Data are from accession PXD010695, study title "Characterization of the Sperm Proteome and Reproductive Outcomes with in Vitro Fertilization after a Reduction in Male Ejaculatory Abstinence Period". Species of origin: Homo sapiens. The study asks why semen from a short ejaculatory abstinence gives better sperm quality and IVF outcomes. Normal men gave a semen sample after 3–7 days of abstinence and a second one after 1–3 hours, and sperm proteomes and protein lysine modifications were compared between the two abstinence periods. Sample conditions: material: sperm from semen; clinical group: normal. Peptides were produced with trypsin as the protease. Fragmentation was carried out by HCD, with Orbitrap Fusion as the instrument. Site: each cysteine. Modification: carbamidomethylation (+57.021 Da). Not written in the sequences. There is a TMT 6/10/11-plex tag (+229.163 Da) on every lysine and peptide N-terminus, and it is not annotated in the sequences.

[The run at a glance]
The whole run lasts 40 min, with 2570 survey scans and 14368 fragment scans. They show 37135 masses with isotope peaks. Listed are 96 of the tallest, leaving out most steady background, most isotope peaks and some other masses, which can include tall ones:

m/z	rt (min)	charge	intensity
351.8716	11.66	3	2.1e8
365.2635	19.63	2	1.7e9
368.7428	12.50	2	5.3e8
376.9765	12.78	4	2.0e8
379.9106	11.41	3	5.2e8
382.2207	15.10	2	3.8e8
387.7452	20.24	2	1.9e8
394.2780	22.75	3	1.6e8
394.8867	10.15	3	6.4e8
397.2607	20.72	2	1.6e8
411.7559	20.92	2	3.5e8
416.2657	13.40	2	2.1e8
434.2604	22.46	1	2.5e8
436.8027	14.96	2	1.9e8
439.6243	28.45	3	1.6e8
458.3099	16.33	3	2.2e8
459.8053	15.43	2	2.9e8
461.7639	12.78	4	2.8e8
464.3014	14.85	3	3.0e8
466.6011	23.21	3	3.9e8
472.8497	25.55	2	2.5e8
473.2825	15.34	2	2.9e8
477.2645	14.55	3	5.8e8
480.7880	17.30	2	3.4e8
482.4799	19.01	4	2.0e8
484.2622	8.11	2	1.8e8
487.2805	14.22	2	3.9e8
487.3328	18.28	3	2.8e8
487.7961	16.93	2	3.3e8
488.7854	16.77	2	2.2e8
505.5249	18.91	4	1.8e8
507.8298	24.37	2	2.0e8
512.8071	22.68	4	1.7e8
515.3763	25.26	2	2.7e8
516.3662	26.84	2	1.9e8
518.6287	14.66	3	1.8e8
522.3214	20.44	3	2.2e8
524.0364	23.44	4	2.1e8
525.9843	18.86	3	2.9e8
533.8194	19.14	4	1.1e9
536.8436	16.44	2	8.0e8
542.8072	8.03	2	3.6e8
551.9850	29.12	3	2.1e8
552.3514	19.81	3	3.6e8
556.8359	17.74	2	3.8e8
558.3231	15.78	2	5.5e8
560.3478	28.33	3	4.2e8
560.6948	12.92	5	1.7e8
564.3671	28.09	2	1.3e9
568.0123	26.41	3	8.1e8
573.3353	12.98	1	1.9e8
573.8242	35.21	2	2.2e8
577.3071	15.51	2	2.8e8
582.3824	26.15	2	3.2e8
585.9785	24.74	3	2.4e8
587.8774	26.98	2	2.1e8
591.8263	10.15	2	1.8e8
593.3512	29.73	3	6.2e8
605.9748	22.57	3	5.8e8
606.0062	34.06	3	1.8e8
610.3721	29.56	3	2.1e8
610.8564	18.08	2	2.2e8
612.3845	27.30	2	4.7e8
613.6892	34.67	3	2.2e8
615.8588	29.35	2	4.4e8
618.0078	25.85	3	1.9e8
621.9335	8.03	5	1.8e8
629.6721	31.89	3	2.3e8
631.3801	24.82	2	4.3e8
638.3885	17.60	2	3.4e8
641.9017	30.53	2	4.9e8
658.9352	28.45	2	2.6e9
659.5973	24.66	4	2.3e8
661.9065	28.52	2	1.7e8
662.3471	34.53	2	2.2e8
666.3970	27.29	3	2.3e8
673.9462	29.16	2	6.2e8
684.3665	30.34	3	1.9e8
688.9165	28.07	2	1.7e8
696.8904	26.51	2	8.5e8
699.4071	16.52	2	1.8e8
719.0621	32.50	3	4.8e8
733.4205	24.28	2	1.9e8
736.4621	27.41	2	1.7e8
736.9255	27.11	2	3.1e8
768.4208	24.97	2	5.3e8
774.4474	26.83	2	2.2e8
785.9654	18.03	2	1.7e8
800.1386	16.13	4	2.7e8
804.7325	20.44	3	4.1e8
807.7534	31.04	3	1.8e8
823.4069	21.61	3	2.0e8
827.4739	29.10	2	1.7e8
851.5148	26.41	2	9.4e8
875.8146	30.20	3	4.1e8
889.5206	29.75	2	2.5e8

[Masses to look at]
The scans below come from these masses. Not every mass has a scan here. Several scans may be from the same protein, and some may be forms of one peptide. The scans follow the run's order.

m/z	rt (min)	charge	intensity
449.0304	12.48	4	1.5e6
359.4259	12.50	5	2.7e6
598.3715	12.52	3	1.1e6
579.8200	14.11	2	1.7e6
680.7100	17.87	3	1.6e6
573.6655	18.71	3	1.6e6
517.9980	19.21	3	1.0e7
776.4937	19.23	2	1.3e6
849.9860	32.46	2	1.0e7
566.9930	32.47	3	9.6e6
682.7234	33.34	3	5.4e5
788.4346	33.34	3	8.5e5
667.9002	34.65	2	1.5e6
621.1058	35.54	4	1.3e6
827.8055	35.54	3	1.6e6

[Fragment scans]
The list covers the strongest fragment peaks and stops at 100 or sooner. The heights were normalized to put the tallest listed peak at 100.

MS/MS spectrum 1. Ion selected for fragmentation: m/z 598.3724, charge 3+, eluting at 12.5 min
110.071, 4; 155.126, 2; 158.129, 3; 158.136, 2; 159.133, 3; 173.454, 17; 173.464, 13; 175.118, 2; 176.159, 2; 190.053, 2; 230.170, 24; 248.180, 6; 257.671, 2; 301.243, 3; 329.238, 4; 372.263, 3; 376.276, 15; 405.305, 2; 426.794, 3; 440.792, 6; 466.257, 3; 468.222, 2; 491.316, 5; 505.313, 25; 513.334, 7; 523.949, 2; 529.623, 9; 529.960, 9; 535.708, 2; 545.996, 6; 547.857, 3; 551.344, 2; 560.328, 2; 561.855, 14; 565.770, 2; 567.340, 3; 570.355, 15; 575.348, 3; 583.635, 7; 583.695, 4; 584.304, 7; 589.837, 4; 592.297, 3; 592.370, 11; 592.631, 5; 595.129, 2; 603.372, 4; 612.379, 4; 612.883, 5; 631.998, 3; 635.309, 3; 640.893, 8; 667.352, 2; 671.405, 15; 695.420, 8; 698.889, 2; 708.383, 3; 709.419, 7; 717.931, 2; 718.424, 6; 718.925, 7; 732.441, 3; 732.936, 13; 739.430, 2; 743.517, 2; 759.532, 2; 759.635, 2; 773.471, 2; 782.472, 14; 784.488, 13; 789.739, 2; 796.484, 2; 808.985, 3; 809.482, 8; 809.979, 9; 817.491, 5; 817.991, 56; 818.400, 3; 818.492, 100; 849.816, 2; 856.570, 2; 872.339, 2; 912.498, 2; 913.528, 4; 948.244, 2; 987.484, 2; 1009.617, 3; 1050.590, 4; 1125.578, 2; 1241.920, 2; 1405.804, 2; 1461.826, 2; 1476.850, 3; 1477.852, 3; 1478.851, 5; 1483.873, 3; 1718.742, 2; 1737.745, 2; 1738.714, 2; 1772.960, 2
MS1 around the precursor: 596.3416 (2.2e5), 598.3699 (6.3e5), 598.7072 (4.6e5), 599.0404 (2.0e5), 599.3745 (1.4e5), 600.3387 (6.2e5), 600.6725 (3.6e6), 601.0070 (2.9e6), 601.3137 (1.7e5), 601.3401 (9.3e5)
Matched peaks: 376.28 (y1 +K), 513.33 (y2 +H), 570.36 (y3 +G), 671.41 (y4 +T), 784.49 (y5 +L), 913.53 (y6 +E), 1050.59 (y7 +H), 732.94 (y9(2+) +GK), 329.24 (b1 +V), 743.52 (b3 +GK), 372.26 (b3(2+)), 440.79 (b4(2+) +H), 1009.62 (b5 +E), 505.31 (b5(2+)), 561.86 (b6(2+) +L), 612.38 (b7(2+) +T), 640.89 (b8(2+) +G), 709.42 (b9(2+) +H), 695.42 (y8-18(2+)), 603.37 (b7-18(2+)), 301.24 (a1), 592.37 (precursor-18(3+)), 110.07 (immonium H), 230.17 (tag ion), 612.88 (b7(2+) isotope)
Best candidate: VGKHELTGHK
Chance of being right: 99%
Protein: 5'-AMP-activated protein kinase catalytic subunit alpha-1 (PRKAA1, Q13131)

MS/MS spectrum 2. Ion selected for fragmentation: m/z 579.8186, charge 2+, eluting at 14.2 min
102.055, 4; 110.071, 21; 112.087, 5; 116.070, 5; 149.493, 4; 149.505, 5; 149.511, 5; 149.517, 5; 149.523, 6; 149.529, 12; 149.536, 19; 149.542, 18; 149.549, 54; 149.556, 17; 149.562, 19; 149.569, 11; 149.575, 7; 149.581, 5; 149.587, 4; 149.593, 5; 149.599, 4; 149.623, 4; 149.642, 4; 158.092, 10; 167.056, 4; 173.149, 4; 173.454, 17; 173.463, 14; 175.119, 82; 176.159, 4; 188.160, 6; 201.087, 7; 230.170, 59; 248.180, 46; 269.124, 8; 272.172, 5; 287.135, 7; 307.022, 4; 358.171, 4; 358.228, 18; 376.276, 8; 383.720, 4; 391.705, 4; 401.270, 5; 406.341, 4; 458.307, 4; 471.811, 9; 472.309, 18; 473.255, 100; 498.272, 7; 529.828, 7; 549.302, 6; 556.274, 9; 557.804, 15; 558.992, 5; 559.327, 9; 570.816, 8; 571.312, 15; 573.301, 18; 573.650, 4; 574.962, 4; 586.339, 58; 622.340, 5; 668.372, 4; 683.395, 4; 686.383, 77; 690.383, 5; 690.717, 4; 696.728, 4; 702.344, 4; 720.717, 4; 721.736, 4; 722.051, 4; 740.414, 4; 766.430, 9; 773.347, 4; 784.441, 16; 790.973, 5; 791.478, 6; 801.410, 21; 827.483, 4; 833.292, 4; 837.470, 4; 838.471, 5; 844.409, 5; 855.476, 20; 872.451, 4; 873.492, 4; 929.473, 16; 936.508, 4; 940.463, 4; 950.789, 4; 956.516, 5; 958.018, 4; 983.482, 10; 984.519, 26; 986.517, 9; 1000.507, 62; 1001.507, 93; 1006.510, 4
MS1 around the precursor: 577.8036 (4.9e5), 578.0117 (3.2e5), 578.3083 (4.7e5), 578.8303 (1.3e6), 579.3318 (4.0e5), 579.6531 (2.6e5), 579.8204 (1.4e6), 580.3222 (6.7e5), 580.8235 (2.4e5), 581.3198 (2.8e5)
Matched peaks: 175.12 (y1 +R), 573.30 (y5), 686.38 (y6 +L), 801.41 (y7 +D), 358.23 (b1 +Q), 473.26 (b2 +D), 586.34 (b3 +L), 683.40 (b4 +P), 784.44 (b5 +T), 855.48 (b6 +A), 984.52 (b7 +E), 158.09 (y1-17), 287.14 (y2-17), 358.17 (y3-17), 556.27 (y5-17), 668.37 (y6-18), 766.43 (b5-18), 837.47 (b6-18), 827.48 (a6), 570.82 (precursor-18(2+)), 102.06 (immonium E), 112.09 (immonium R-17), 230.17 (tag ion)
Best candidate: QDLPTAER
Chance of being right: 99%
Protein: Synergin gamma (SYNRG, Q9UMZ2)

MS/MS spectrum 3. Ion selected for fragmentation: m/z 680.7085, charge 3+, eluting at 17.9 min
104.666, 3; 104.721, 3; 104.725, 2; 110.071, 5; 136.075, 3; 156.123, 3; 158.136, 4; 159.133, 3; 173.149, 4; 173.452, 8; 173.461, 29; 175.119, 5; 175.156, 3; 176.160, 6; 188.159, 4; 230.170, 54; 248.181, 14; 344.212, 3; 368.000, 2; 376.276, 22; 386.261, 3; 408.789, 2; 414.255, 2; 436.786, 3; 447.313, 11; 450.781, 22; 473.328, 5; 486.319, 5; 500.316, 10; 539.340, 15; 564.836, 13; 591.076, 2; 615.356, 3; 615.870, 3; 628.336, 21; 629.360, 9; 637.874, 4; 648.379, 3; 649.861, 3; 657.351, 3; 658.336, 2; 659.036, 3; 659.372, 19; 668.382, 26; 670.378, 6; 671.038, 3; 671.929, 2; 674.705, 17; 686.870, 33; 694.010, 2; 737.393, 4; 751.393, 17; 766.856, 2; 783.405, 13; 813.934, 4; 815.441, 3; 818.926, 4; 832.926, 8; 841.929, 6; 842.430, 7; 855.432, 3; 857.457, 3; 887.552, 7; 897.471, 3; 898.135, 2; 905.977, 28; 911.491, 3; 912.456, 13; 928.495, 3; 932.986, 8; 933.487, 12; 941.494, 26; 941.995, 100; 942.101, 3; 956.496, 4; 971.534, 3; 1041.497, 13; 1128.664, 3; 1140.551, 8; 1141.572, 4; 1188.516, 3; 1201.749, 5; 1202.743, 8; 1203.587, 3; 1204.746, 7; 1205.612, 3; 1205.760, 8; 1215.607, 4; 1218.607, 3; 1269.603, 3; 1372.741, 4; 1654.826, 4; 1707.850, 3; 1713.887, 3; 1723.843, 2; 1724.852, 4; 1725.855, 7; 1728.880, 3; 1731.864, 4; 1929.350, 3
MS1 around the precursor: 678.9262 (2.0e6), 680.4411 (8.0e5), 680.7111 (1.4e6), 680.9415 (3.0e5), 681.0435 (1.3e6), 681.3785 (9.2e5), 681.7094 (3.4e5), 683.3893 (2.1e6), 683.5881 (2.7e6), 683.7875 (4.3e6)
Matched peaks: 376.28 (y1 +K), 539.34 (y2 +Y), 668.38 (y3 +E), 783.41 (y4 +D), 912.46 (y5 +E), 1041.50 (y6 +E), 1140.55 (y7 +V), 1269.60 (y8 +E), 813.93 (y9(2+) +K), 1713.89 (y10 +S), 857.46 (y10(2+)), 414.26 (b2 +PS), 386.26 (b3(2+) +K), 450.78 (b4(2+) +E), 500.32 (b5(2+) +V), 1128.66 (b6 +E), 564.84 (b6(2+)), 629.36 (b7(2+) +E), 1372.74 (b8 +D), 686.87 (b8(2+)), 751.39 (b9(2+) +E), 832.93 (b10(2+) +Y), 674.71 (precursor-18(3+)), 136.08 (immonium Y), 230.17 (tag ion)
Best candidate: PSKEVEEDEYK
Chance of being right: 99%
Protein: Endoplasmin (HSP90B1, P14625)

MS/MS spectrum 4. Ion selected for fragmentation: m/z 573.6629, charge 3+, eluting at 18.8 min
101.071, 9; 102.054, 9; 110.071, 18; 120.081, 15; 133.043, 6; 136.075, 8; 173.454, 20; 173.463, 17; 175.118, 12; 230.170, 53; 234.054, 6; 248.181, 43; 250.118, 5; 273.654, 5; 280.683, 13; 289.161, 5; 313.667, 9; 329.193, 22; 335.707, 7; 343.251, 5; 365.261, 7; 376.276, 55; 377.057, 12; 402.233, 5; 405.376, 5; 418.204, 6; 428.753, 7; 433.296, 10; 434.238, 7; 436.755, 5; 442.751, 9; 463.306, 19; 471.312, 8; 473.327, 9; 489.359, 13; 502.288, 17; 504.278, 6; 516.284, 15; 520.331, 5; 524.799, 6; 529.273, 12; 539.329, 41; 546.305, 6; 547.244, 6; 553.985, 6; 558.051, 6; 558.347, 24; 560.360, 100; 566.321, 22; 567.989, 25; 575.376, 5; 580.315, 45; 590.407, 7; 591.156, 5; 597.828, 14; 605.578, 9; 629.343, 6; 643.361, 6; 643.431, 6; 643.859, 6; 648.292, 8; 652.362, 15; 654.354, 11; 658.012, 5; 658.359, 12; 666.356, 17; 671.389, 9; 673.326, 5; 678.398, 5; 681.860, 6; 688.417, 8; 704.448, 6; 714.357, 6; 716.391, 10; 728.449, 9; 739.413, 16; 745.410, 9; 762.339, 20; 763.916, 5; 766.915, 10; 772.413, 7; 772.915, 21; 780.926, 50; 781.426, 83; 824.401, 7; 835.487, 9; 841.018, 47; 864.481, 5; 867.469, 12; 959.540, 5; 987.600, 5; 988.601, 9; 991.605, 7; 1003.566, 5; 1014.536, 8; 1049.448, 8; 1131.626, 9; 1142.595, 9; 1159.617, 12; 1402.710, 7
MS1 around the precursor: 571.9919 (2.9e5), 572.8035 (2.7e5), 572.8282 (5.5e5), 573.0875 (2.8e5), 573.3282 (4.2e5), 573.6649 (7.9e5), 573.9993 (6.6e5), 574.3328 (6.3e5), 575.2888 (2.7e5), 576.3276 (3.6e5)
Matched peaks: 376.28 (y1 +K), 463.31 (y2 +S), 560.36 (y3 +P), 280.68 (y3(2+)), 688.42 (y4 +Q), 835.49 (y5 +F), 546.31 (b2 +CR), 273.65 (b2(2+)), 643.36 (b3 +P), 442.75 (b5(2+) +LQ), 516.28 (b6(2+) +F), 1159.62 (b7 +Q), 580.32 (b7(2+)), 671.39 (y4-17), 335.71 (y4-18(2+)), 529.27 (b2-17), 313.67 (b3-17(2+)), 739.41 (b4-17), 867.47 (b5-17), 434.24 (b5-17(2+)), 1014.54 (b6-17), 1142.60 (b7-17), 1131.63 (a7), 567.99 (precursor-17(3+)), 101.07 (immonium Q), 120.08 (immonium F), 133.04 (immonium C(cam)), 230.17 (tag ion)
Best candidate: CRPLQFQPSK
Chance of being right: 99%
Protein: Arginyl-tRNA--protein transferase 1 (ATE1, O95260)

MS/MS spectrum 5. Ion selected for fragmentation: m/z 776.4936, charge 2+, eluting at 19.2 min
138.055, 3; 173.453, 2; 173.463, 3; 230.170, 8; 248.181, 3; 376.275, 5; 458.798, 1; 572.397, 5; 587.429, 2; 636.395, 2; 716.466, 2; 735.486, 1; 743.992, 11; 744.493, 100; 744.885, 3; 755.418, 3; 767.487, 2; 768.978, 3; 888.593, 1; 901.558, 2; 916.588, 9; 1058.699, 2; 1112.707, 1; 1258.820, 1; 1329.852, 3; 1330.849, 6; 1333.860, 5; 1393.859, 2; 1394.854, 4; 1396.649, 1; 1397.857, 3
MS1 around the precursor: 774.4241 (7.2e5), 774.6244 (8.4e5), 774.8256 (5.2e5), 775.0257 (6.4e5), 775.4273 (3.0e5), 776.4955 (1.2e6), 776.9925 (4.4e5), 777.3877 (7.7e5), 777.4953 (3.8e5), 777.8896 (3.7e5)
Matched peaks: 376.28 (y1 +K), 636.40 (y3 +M[Oxidation]I), 587.43 (b1 +K), 916.59 (b4 +TLD), 458.80 (b4(2+)), 572.40 (y3-64), 901.56 (y6-64), 1112.71 (b6-64), 888.59 (a4), 744.49 (precursor-64(2+)), 767.49 (precursor-18(2+)), 230.17 (tag ion)
Best candidate: KTLDM[Oxidation]IK
Chance of being right: 90%
Protein: Endoplasmin (HSP90B1, P14625) (or a close relative)

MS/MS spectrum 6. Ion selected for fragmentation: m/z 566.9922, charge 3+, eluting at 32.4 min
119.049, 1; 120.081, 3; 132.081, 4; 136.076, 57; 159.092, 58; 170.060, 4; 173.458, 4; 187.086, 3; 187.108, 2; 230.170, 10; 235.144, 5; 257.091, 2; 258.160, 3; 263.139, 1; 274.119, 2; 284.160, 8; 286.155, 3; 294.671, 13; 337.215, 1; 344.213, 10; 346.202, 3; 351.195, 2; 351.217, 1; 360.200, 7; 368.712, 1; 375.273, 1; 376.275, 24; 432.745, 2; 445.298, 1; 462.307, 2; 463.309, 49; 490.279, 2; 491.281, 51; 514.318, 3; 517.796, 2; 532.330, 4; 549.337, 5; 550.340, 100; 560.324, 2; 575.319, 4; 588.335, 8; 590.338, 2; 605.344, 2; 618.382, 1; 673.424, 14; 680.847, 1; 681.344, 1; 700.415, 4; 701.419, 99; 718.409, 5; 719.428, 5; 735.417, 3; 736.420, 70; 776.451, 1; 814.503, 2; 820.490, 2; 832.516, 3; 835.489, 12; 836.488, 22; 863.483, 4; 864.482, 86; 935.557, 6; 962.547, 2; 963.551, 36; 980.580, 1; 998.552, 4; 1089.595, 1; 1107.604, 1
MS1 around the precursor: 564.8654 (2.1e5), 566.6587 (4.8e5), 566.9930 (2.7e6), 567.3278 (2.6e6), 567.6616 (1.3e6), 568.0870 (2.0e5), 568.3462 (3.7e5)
Matched peaks: 376.28 (y1 +K), 463.31 (y2 +S), 550.34 (y3 +S), 736.42 (y4 +W), 368.71 (y4(2+)), 835.49 (y5 +V), 998.55 (y6 +Y), 344.21 (b1 +N), 491.28 (b2 +F), 588.34 (b3 +P), 701.42 (b4 +I), 864.48 (b5 +Y), 963.55 (b6 +V), 445.30 (y2-18), 532.33 (y3-18), 718.41 (y4-18), 360.20 (y4-17(2+)), 673.42 (a4), 836.49 (a5), 935.56 (a6), 235.14 (int(YV-28)), 258.16 (int(VW-28)), 263.14 (int(YV)), 274.12 (int(WS)), 286.16 (int(VW)), 120.08 (immonium F), 136.08 (immonium Y), 159.09 (immonium W), 230.17 (tag ion)
Best candidate: NFPIYVWSSK
Chance of being right: 99%
Protein: Endoplasmin (HSP90B1, P14625)

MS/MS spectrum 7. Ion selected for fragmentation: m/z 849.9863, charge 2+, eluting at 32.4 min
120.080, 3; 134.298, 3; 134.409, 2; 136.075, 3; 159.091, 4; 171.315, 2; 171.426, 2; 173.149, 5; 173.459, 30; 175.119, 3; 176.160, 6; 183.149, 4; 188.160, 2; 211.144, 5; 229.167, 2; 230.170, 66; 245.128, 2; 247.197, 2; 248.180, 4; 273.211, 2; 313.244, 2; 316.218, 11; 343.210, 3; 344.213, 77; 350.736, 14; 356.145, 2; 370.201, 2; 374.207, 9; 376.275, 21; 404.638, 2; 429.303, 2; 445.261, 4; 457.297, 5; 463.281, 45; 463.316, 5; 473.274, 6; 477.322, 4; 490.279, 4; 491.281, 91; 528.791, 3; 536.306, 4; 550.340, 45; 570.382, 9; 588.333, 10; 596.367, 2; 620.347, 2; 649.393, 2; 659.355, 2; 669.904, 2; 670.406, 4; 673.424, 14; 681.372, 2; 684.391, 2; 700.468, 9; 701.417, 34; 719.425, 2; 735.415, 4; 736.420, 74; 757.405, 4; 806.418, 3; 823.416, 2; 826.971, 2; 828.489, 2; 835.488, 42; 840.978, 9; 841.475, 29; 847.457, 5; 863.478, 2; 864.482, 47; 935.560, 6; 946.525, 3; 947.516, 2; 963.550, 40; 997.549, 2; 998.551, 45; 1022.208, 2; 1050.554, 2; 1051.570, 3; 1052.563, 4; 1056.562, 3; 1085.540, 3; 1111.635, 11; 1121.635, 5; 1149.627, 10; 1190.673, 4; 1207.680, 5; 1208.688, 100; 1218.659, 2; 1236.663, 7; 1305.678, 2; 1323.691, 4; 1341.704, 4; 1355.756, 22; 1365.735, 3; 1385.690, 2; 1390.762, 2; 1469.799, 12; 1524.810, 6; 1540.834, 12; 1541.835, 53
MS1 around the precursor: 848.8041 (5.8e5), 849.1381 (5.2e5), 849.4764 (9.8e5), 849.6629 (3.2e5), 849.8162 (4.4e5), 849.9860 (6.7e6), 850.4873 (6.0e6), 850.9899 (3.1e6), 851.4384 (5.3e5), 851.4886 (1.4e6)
Same neutral mass as scan 6, at another charge and at about the same time. Recurring here: that scan's b4, b5, b6, y1, y3, y4, y5 and y6.
Matched peaks: 376.28 (y1 +K), 550.34 (y3 +SS), 736.42 (y4 +W), 835.49 (y5 +V), 998.55 (y6 +Y), 1111.64 (y7 +I), 1208.69 (y8 +P), 1355.76 (y9 +F), 344.21 (b1 +N), 491.28 (b2 +F), 588.33 (b3 +P), 701.42 (b4 +I), 864.48 (b5 +Y), 963.55 (b6 +V), 1149.63 (b7 +W), 1236.66 (b8 +S), 1323.69 (b9 +S), 1190.67 (y8-18), 473.27 (b2-18), 684.39 (b4-17), 847.46 (b5-17), 946.53 (b6-17), 1218.66 (b8-18), 1305.68 (b9-18), 316.22 (a1), 673.42 (a4), 935.56 (a6), 1121.64 (a7), 840.98 (precursor-18(2+)), 841.48 (precursor-17(2+)), 183.15 (int(PI-28)), 211.14 (int(PI)), 245.13 (int(FP)), 374.21 (int(PIY)), 659.36 (int(PIYVW)), 120.08 (immonium F), 136.08 (immonium Y), 159.09 (immonium W), 230.17 (tag ion)
Best candidate: NFPIYVWSSK
Chance of being right: 99%
Protein: Endoplasmin (HSP90B1, P14625)

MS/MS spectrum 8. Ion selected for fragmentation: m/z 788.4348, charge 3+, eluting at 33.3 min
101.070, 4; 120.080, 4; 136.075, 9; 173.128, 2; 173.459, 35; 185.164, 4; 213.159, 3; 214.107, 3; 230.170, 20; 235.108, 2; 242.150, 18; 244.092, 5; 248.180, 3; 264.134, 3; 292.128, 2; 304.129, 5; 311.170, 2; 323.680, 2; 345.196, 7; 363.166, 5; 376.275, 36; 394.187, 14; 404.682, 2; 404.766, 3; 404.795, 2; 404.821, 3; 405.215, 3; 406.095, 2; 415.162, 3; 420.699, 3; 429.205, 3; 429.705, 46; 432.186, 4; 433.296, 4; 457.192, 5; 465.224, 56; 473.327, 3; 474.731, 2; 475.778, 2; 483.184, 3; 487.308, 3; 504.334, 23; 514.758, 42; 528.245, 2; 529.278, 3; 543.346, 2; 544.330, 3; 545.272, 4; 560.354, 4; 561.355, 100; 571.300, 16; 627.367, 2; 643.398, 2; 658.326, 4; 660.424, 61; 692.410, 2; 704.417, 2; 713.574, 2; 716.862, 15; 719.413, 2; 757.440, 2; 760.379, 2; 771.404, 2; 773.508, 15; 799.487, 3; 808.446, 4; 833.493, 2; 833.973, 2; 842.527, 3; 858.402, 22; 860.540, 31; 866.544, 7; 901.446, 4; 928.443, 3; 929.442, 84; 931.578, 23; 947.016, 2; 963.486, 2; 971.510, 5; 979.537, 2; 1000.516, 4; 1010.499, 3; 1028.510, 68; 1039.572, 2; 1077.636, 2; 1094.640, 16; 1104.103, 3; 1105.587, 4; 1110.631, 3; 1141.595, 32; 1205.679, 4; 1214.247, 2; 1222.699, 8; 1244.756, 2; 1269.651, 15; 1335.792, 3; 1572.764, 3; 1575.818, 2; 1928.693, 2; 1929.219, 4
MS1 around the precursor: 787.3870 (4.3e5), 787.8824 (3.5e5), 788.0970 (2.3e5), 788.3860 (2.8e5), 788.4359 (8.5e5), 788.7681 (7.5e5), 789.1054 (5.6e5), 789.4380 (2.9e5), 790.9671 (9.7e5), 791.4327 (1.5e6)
Matched peaks: 376.28 (y1 +K), 504.33 (y2 +Q), 561.36 (y3 +G), 660.42 (y4 +V), 773.51 (y5 +L), 860.54 (y6 +S), 931.58 (y7 +A), 1094.64 (y8 +Y), 1222.70 (y9 +Q), 1335.79 (y10 +L), 345.20 (b1 +D), 529.28 (b3 +PS), 658.33 (b4 +E), 858.40 (b6 +EA), 929.44 (b7 +A), 1028.51 (b8 +V), 1141.60 (b9 +L), 1269.65 (b10 +Q), 487.31 (y2-17), 543.35 (y3-18), 544.33 (y3-17), 643.40 (y4-17), 842.53 (y6-18), 1205.68 (y9-17), 1010.50 (b8-18), 1572.76 (b13-18), 901.45 (a7), 1000.52 (a8), 185.16 (int(VL-28)), 213.16 (int(VL)), 235.11 (int(YA)), 242.15 (int(LQ)), 264.13 (int(QY-28)), 292.13 (int(QY)), 363.17 (int(QYA)), 405.22 (int(LQY)), 101.07 (immonium Q), 136.08 (immonium Y), 230.17 (tag ion)
Best candidate: DPSEEAAVLQYASLVGQK
Chance of being right: 99%
Protein: Arginyl-tRNA--protein transferase 1 (ATE1, O95260)

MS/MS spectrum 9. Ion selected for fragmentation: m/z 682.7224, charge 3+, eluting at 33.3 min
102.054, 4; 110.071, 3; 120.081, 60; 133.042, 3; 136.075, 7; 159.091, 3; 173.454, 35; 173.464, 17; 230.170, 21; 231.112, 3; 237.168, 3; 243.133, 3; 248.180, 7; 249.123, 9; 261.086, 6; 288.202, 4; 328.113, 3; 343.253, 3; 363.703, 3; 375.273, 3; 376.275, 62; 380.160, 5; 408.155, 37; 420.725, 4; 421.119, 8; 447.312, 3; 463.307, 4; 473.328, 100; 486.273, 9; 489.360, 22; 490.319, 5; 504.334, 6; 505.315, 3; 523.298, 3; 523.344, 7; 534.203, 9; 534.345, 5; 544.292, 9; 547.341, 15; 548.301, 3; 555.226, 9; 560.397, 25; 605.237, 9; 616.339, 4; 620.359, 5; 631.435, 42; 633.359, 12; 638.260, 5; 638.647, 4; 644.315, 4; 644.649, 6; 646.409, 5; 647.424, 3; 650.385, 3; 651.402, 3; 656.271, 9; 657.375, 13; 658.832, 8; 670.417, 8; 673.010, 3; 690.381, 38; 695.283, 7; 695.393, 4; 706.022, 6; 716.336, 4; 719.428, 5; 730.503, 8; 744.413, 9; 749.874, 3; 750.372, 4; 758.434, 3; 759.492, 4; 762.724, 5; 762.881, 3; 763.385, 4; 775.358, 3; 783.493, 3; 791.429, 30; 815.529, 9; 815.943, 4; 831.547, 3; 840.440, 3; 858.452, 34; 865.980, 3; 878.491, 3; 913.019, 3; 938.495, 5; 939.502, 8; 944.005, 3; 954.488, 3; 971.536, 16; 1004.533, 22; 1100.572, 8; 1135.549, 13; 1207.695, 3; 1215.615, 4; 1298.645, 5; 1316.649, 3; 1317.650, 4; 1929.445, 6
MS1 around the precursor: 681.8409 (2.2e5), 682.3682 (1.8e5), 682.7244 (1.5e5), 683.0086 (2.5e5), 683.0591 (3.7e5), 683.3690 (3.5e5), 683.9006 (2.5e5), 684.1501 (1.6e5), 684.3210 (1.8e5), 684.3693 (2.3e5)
Matched peaks: 376.28 (y1 +K), 489.36 (y2 +L), 560.40 (y3 +A), 631.44 (y4 +A), 730.50 (y5 +V), 831.55 (y6 +T), 695.39 (y11(2+)), 544.29 (b3 +AQD), 657.38 (b4 +L), 744.41 (b5 +S), 858.45 (b6 +N), 971.54 (b7 +L), 1100.57 (b8 +E), 1215.62 (b9 +N[Deamidated]), 1316.65 (b10 +T), 840.44 (b6-18), 1298.65 (b10-18), 102.05 (immonium E), 230.17 (tag ion), 1317.65 (b10 isotope)
Best candidate: AQDLSNLEN[Deamidated]TVAALK
Chance of being right: 99%
Protein: Leucine zipper transcription factor-like protein 1 (LZTFL1, Q9NQ48)

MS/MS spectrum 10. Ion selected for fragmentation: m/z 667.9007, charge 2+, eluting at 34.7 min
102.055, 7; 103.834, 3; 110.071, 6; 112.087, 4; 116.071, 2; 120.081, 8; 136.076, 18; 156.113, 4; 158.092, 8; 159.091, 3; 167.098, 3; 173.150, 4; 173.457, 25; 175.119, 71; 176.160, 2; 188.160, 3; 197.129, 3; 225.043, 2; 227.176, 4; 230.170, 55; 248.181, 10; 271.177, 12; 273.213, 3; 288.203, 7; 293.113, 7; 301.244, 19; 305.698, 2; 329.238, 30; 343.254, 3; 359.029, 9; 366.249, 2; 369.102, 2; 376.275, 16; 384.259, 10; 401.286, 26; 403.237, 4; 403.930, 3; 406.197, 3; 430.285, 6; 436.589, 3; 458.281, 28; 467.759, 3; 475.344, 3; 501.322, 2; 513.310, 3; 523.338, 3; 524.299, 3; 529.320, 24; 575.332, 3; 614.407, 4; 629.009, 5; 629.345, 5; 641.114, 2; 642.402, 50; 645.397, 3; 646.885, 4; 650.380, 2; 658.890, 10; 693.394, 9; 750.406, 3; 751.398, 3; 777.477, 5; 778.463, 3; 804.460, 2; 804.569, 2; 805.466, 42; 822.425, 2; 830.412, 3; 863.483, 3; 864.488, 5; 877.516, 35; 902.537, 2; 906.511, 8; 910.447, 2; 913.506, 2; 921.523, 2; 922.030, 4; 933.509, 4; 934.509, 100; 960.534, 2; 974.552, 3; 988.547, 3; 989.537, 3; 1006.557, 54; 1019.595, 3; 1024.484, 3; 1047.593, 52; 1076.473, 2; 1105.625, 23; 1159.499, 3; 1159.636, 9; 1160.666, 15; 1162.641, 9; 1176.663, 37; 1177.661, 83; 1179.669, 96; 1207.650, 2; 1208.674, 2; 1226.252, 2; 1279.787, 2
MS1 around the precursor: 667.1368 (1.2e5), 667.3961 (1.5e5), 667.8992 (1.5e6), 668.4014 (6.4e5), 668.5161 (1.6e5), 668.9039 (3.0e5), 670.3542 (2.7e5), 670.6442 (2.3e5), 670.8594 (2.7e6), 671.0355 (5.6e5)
Matched peaks: 175.12 (y1 +R), 288.20 (y2 +L), 401.29 (y3 +L), 693.39 (y5 +YE), 877.52 (y7 +AL), 1006.56 (y8 +E), 329.24 (b1 +V), 458.28 (b2 +E), 529.32 (b3 +A), 642.40 (b4 +L), 805.47 (b5 +Y), 934.51 (b6 +E), 1047.59 (b7 +L), 1160.67 (b8 +L), 158.09 (y1-17), 271.18 (y2-17), 384.26 (y3-17), 988.55 (y8-18), 989.54 (y8-17), 301.24 (a1), 430.29 (a2), 501.32 (a3), 614.41 (a4), 906.51 (a6), 1019.60 (a7), 658.89 (precursor-18(2+)), 227.18 (int(LL)), 293.11 (int(YE)), 406.20 (int(LYE)), 102.06 (immonium E), 112.09 (immonium R-17), 136.08 (immonium Y), 230.17 (tag ion)
Best candidate: VEALYELLR
Chance of being right: 99%
Protein: Tumor necrosis factor alpha-induced protein 2 (TNFAIP2, Q03169)

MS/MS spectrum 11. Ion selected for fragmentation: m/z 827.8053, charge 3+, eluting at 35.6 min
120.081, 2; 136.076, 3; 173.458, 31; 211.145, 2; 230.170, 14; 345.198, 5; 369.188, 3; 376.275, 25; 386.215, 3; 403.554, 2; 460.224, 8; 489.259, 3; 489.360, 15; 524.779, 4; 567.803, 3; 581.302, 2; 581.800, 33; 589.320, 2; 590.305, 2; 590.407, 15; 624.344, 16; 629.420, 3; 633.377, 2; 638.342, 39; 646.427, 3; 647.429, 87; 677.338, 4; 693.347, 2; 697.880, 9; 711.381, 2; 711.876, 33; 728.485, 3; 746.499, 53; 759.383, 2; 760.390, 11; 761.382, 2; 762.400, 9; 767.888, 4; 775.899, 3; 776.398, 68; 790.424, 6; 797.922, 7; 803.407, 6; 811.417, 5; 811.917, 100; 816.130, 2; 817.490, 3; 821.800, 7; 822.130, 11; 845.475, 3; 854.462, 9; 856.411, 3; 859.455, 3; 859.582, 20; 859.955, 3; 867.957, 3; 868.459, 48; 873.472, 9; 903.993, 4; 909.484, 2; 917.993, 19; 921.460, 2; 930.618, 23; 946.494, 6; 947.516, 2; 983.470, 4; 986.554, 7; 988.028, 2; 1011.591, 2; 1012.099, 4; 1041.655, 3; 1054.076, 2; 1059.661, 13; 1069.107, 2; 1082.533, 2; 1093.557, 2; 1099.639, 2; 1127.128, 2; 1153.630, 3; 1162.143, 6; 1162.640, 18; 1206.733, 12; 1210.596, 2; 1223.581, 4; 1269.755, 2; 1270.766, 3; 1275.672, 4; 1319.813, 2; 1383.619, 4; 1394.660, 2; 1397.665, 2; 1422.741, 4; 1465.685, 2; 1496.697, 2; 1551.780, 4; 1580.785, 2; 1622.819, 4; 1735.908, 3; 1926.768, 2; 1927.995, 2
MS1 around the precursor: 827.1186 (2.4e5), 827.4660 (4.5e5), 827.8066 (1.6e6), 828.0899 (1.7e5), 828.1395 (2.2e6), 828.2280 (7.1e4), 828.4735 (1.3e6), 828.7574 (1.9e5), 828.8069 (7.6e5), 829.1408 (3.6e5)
Matched peaks: 376.28 (y1 +K), 489.36 (y2 +L), 590.41 (y3 +T), 647.43 (y4 +G), 746.50 (y5 +V), 859.58 (y6 +L), 930.62 (y7 +A), 1059.66 (y8 +E), 1206.73 (y9 +F), 1319.81 (y10 +L), 1011.59 (y14(2+)), 1069.11 (y15(2+) +D), 345.20 (b1 +D), 460.22 (b2 +D), 817.49 (b3 +K), 489.26 (b4(2+) +C), 524.78 (b5(2+) +A), 581.80 (b6(2+) +N), 1275.67 (b7 +L), 638.34 (b7(2+)), 1422.74 (b8 +F), 711.88 (b8(2+)), 1551.78 (b9 +E), 776.40 (b9(2+)), 1622.82 (b10 +A), 811.92 (b10(2+)), 1735.91 (b11 +L), 868.46 (b11(2+)), 917.99 (b12(2+) +V), 946.49 (b13(2+) +G), 629.42 (y4-18), 728.49 (y5-18), 1041.66 (y8-18), 767.89 (b9-17(2+)), 803.41 (b10-17(2+)), 859.46 (b11-18(2+)), 909.48 (b12-17(2+)), 988.03 (b14-18(2+)), 821.80 (precursor-18(3+)), 822.13 (precursor-17(3+)), 120.08 (immonium F), 230.17 (tag ion), 859.96 (b11-18(2+) isotope), 1012.10 (y14(2+) isotope)
Best candidate: DDKCANLFEALVGTLK
Chance of being right: 99%
Protein: Costars family protein ABRACL (ABRACL, Q9P1F3)
Further peaks fit a co-eluting peptide: DLMGNILLCGGSTMLSGFPNR, charge 3, m/z 828.09; its peaks: 386.22 (y3), 589.32 (b3), 590.31 (y5), 677.34 (y6), 760.39 (b5), 790.42 (y7), 873.47 (b6), 921.46 (y8), 986.55 (b7), 1099.64 (b8), 1223.58 (y12), 1383.62 (y13), 1496.70 (y14)

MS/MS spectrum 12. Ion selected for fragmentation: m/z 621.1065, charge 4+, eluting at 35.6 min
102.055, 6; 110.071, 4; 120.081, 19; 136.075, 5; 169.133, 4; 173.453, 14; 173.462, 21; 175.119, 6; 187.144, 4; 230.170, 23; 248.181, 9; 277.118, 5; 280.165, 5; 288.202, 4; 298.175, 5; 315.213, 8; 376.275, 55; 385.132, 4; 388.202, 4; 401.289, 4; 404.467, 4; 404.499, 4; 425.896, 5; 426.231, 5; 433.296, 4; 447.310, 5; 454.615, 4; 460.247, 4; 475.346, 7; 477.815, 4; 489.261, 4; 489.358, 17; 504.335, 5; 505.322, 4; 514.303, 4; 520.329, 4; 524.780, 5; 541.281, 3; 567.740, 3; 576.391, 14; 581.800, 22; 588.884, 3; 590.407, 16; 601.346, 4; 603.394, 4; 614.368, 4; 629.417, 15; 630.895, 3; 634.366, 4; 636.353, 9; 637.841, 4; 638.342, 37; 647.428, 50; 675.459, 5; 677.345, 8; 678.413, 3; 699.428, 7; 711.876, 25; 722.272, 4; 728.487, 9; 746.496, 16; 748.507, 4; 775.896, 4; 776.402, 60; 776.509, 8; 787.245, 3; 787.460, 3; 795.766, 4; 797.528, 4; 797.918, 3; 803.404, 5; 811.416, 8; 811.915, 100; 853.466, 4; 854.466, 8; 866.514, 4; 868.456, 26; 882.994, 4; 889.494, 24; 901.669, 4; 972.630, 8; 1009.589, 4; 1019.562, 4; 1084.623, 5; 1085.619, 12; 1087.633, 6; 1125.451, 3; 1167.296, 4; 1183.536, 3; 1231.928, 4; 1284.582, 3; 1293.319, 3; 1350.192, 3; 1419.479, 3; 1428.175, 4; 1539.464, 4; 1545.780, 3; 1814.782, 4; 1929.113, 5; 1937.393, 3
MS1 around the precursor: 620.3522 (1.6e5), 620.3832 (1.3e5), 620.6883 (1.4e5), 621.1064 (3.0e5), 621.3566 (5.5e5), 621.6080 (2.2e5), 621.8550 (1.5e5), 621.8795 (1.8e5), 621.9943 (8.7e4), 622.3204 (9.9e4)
The same neutral mass as scan 11, at another charge and at about the same time. Shared peaks include scan 11's b9(2+), b10(2+), b11(2+), y1, y2, y3, y4 and y5.
Matched peaks: 376.28 (y1 +K), 489.36 (y2 +L), 590.41 (y3 +T), 647.43 (y4 +G), 746.50 (y5 +V), 489.26 (b4(2+)), 524.78 (b5(2+) +A), 581.80 (b6(2+) +N), 638.34 (b7(2+) +L), 711.88 (b8(2+) +F), 776.40 (b9(2+) +E), 811.92 (b10(2+) +A), 868.46 (b11(2+) +L), 629.42 (y4-18), 315.21 (y4-18(2+)), 728.49 (y5-18), 803.40 (b10-17(2+)), 277.12 (int(FE)), 102.06 (immonium E), 120.08 (immonium F), 230.17 (tag ion)
Best candidate: DDKCANLFEALVGTLK
Chance of being right: 99%
Protein: Costars family protein ABRACL (ABRACL, Q9P1F3)

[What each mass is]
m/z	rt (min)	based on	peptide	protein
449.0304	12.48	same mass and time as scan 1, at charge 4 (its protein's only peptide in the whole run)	VGKHELTGHK	PRKAA1 (rests on one peptide)
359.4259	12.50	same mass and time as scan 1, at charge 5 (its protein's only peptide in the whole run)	VGKHELTGHK	PRKAA1 (rests on one peptide)
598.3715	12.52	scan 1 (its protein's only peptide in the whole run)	VGKHELTGHK	PRKAA1 (rests on one peptide)
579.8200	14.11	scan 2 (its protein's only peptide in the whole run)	QDLPTAER	SYNRG (rests on one peptide)
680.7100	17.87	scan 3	PSKEVEEDEYK	HSP90B1
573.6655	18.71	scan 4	CRPLQFQPSK	ATE1
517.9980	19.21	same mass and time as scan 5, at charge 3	KTLDM[Oxidation]IK	HSP90B1 (or a close relative)
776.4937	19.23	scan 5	KTLDM[Oxidation]IK	HSP90B1 (or a close relative)
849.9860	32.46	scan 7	NFPIYVWSSK	HSP90B1
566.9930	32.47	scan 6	NFPIYVWSSK	HSP90B1
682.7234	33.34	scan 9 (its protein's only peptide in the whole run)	AQDLSNLEN[Deamidated]TVAALK	LZTFL1 (rests on one peptide)
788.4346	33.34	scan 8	DPSEEAAVLQYASLVGQK	ATE1
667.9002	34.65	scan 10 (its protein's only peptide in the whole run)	VEALYELLR	TNFAIP2 (rests on one peptide)
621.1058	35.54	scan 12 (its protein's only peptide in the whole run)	DDKCANLFEALVGTLK	ABRACL (rests on one peptide)
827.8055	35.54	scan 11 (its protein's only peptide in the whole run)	DDKCANLFEALVGTLK	ABRACL (rests on one peptide)

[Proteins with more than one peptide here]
- Scans 3, 5, 6 and 7: 3 peptides of Endoplasmin (HSP90B1, P14625). These scans cover residues 276-285, 346-356 and 467-473 of its 803 residues. 1 of the peptides could also come from a close relative.
- Scans 4 and 8: 2 peptides of Arginyl-tRNA--protein transferase 1 (ATE1, O95260). These scans cover residues 79-88 and 491-508 of its 518 residues.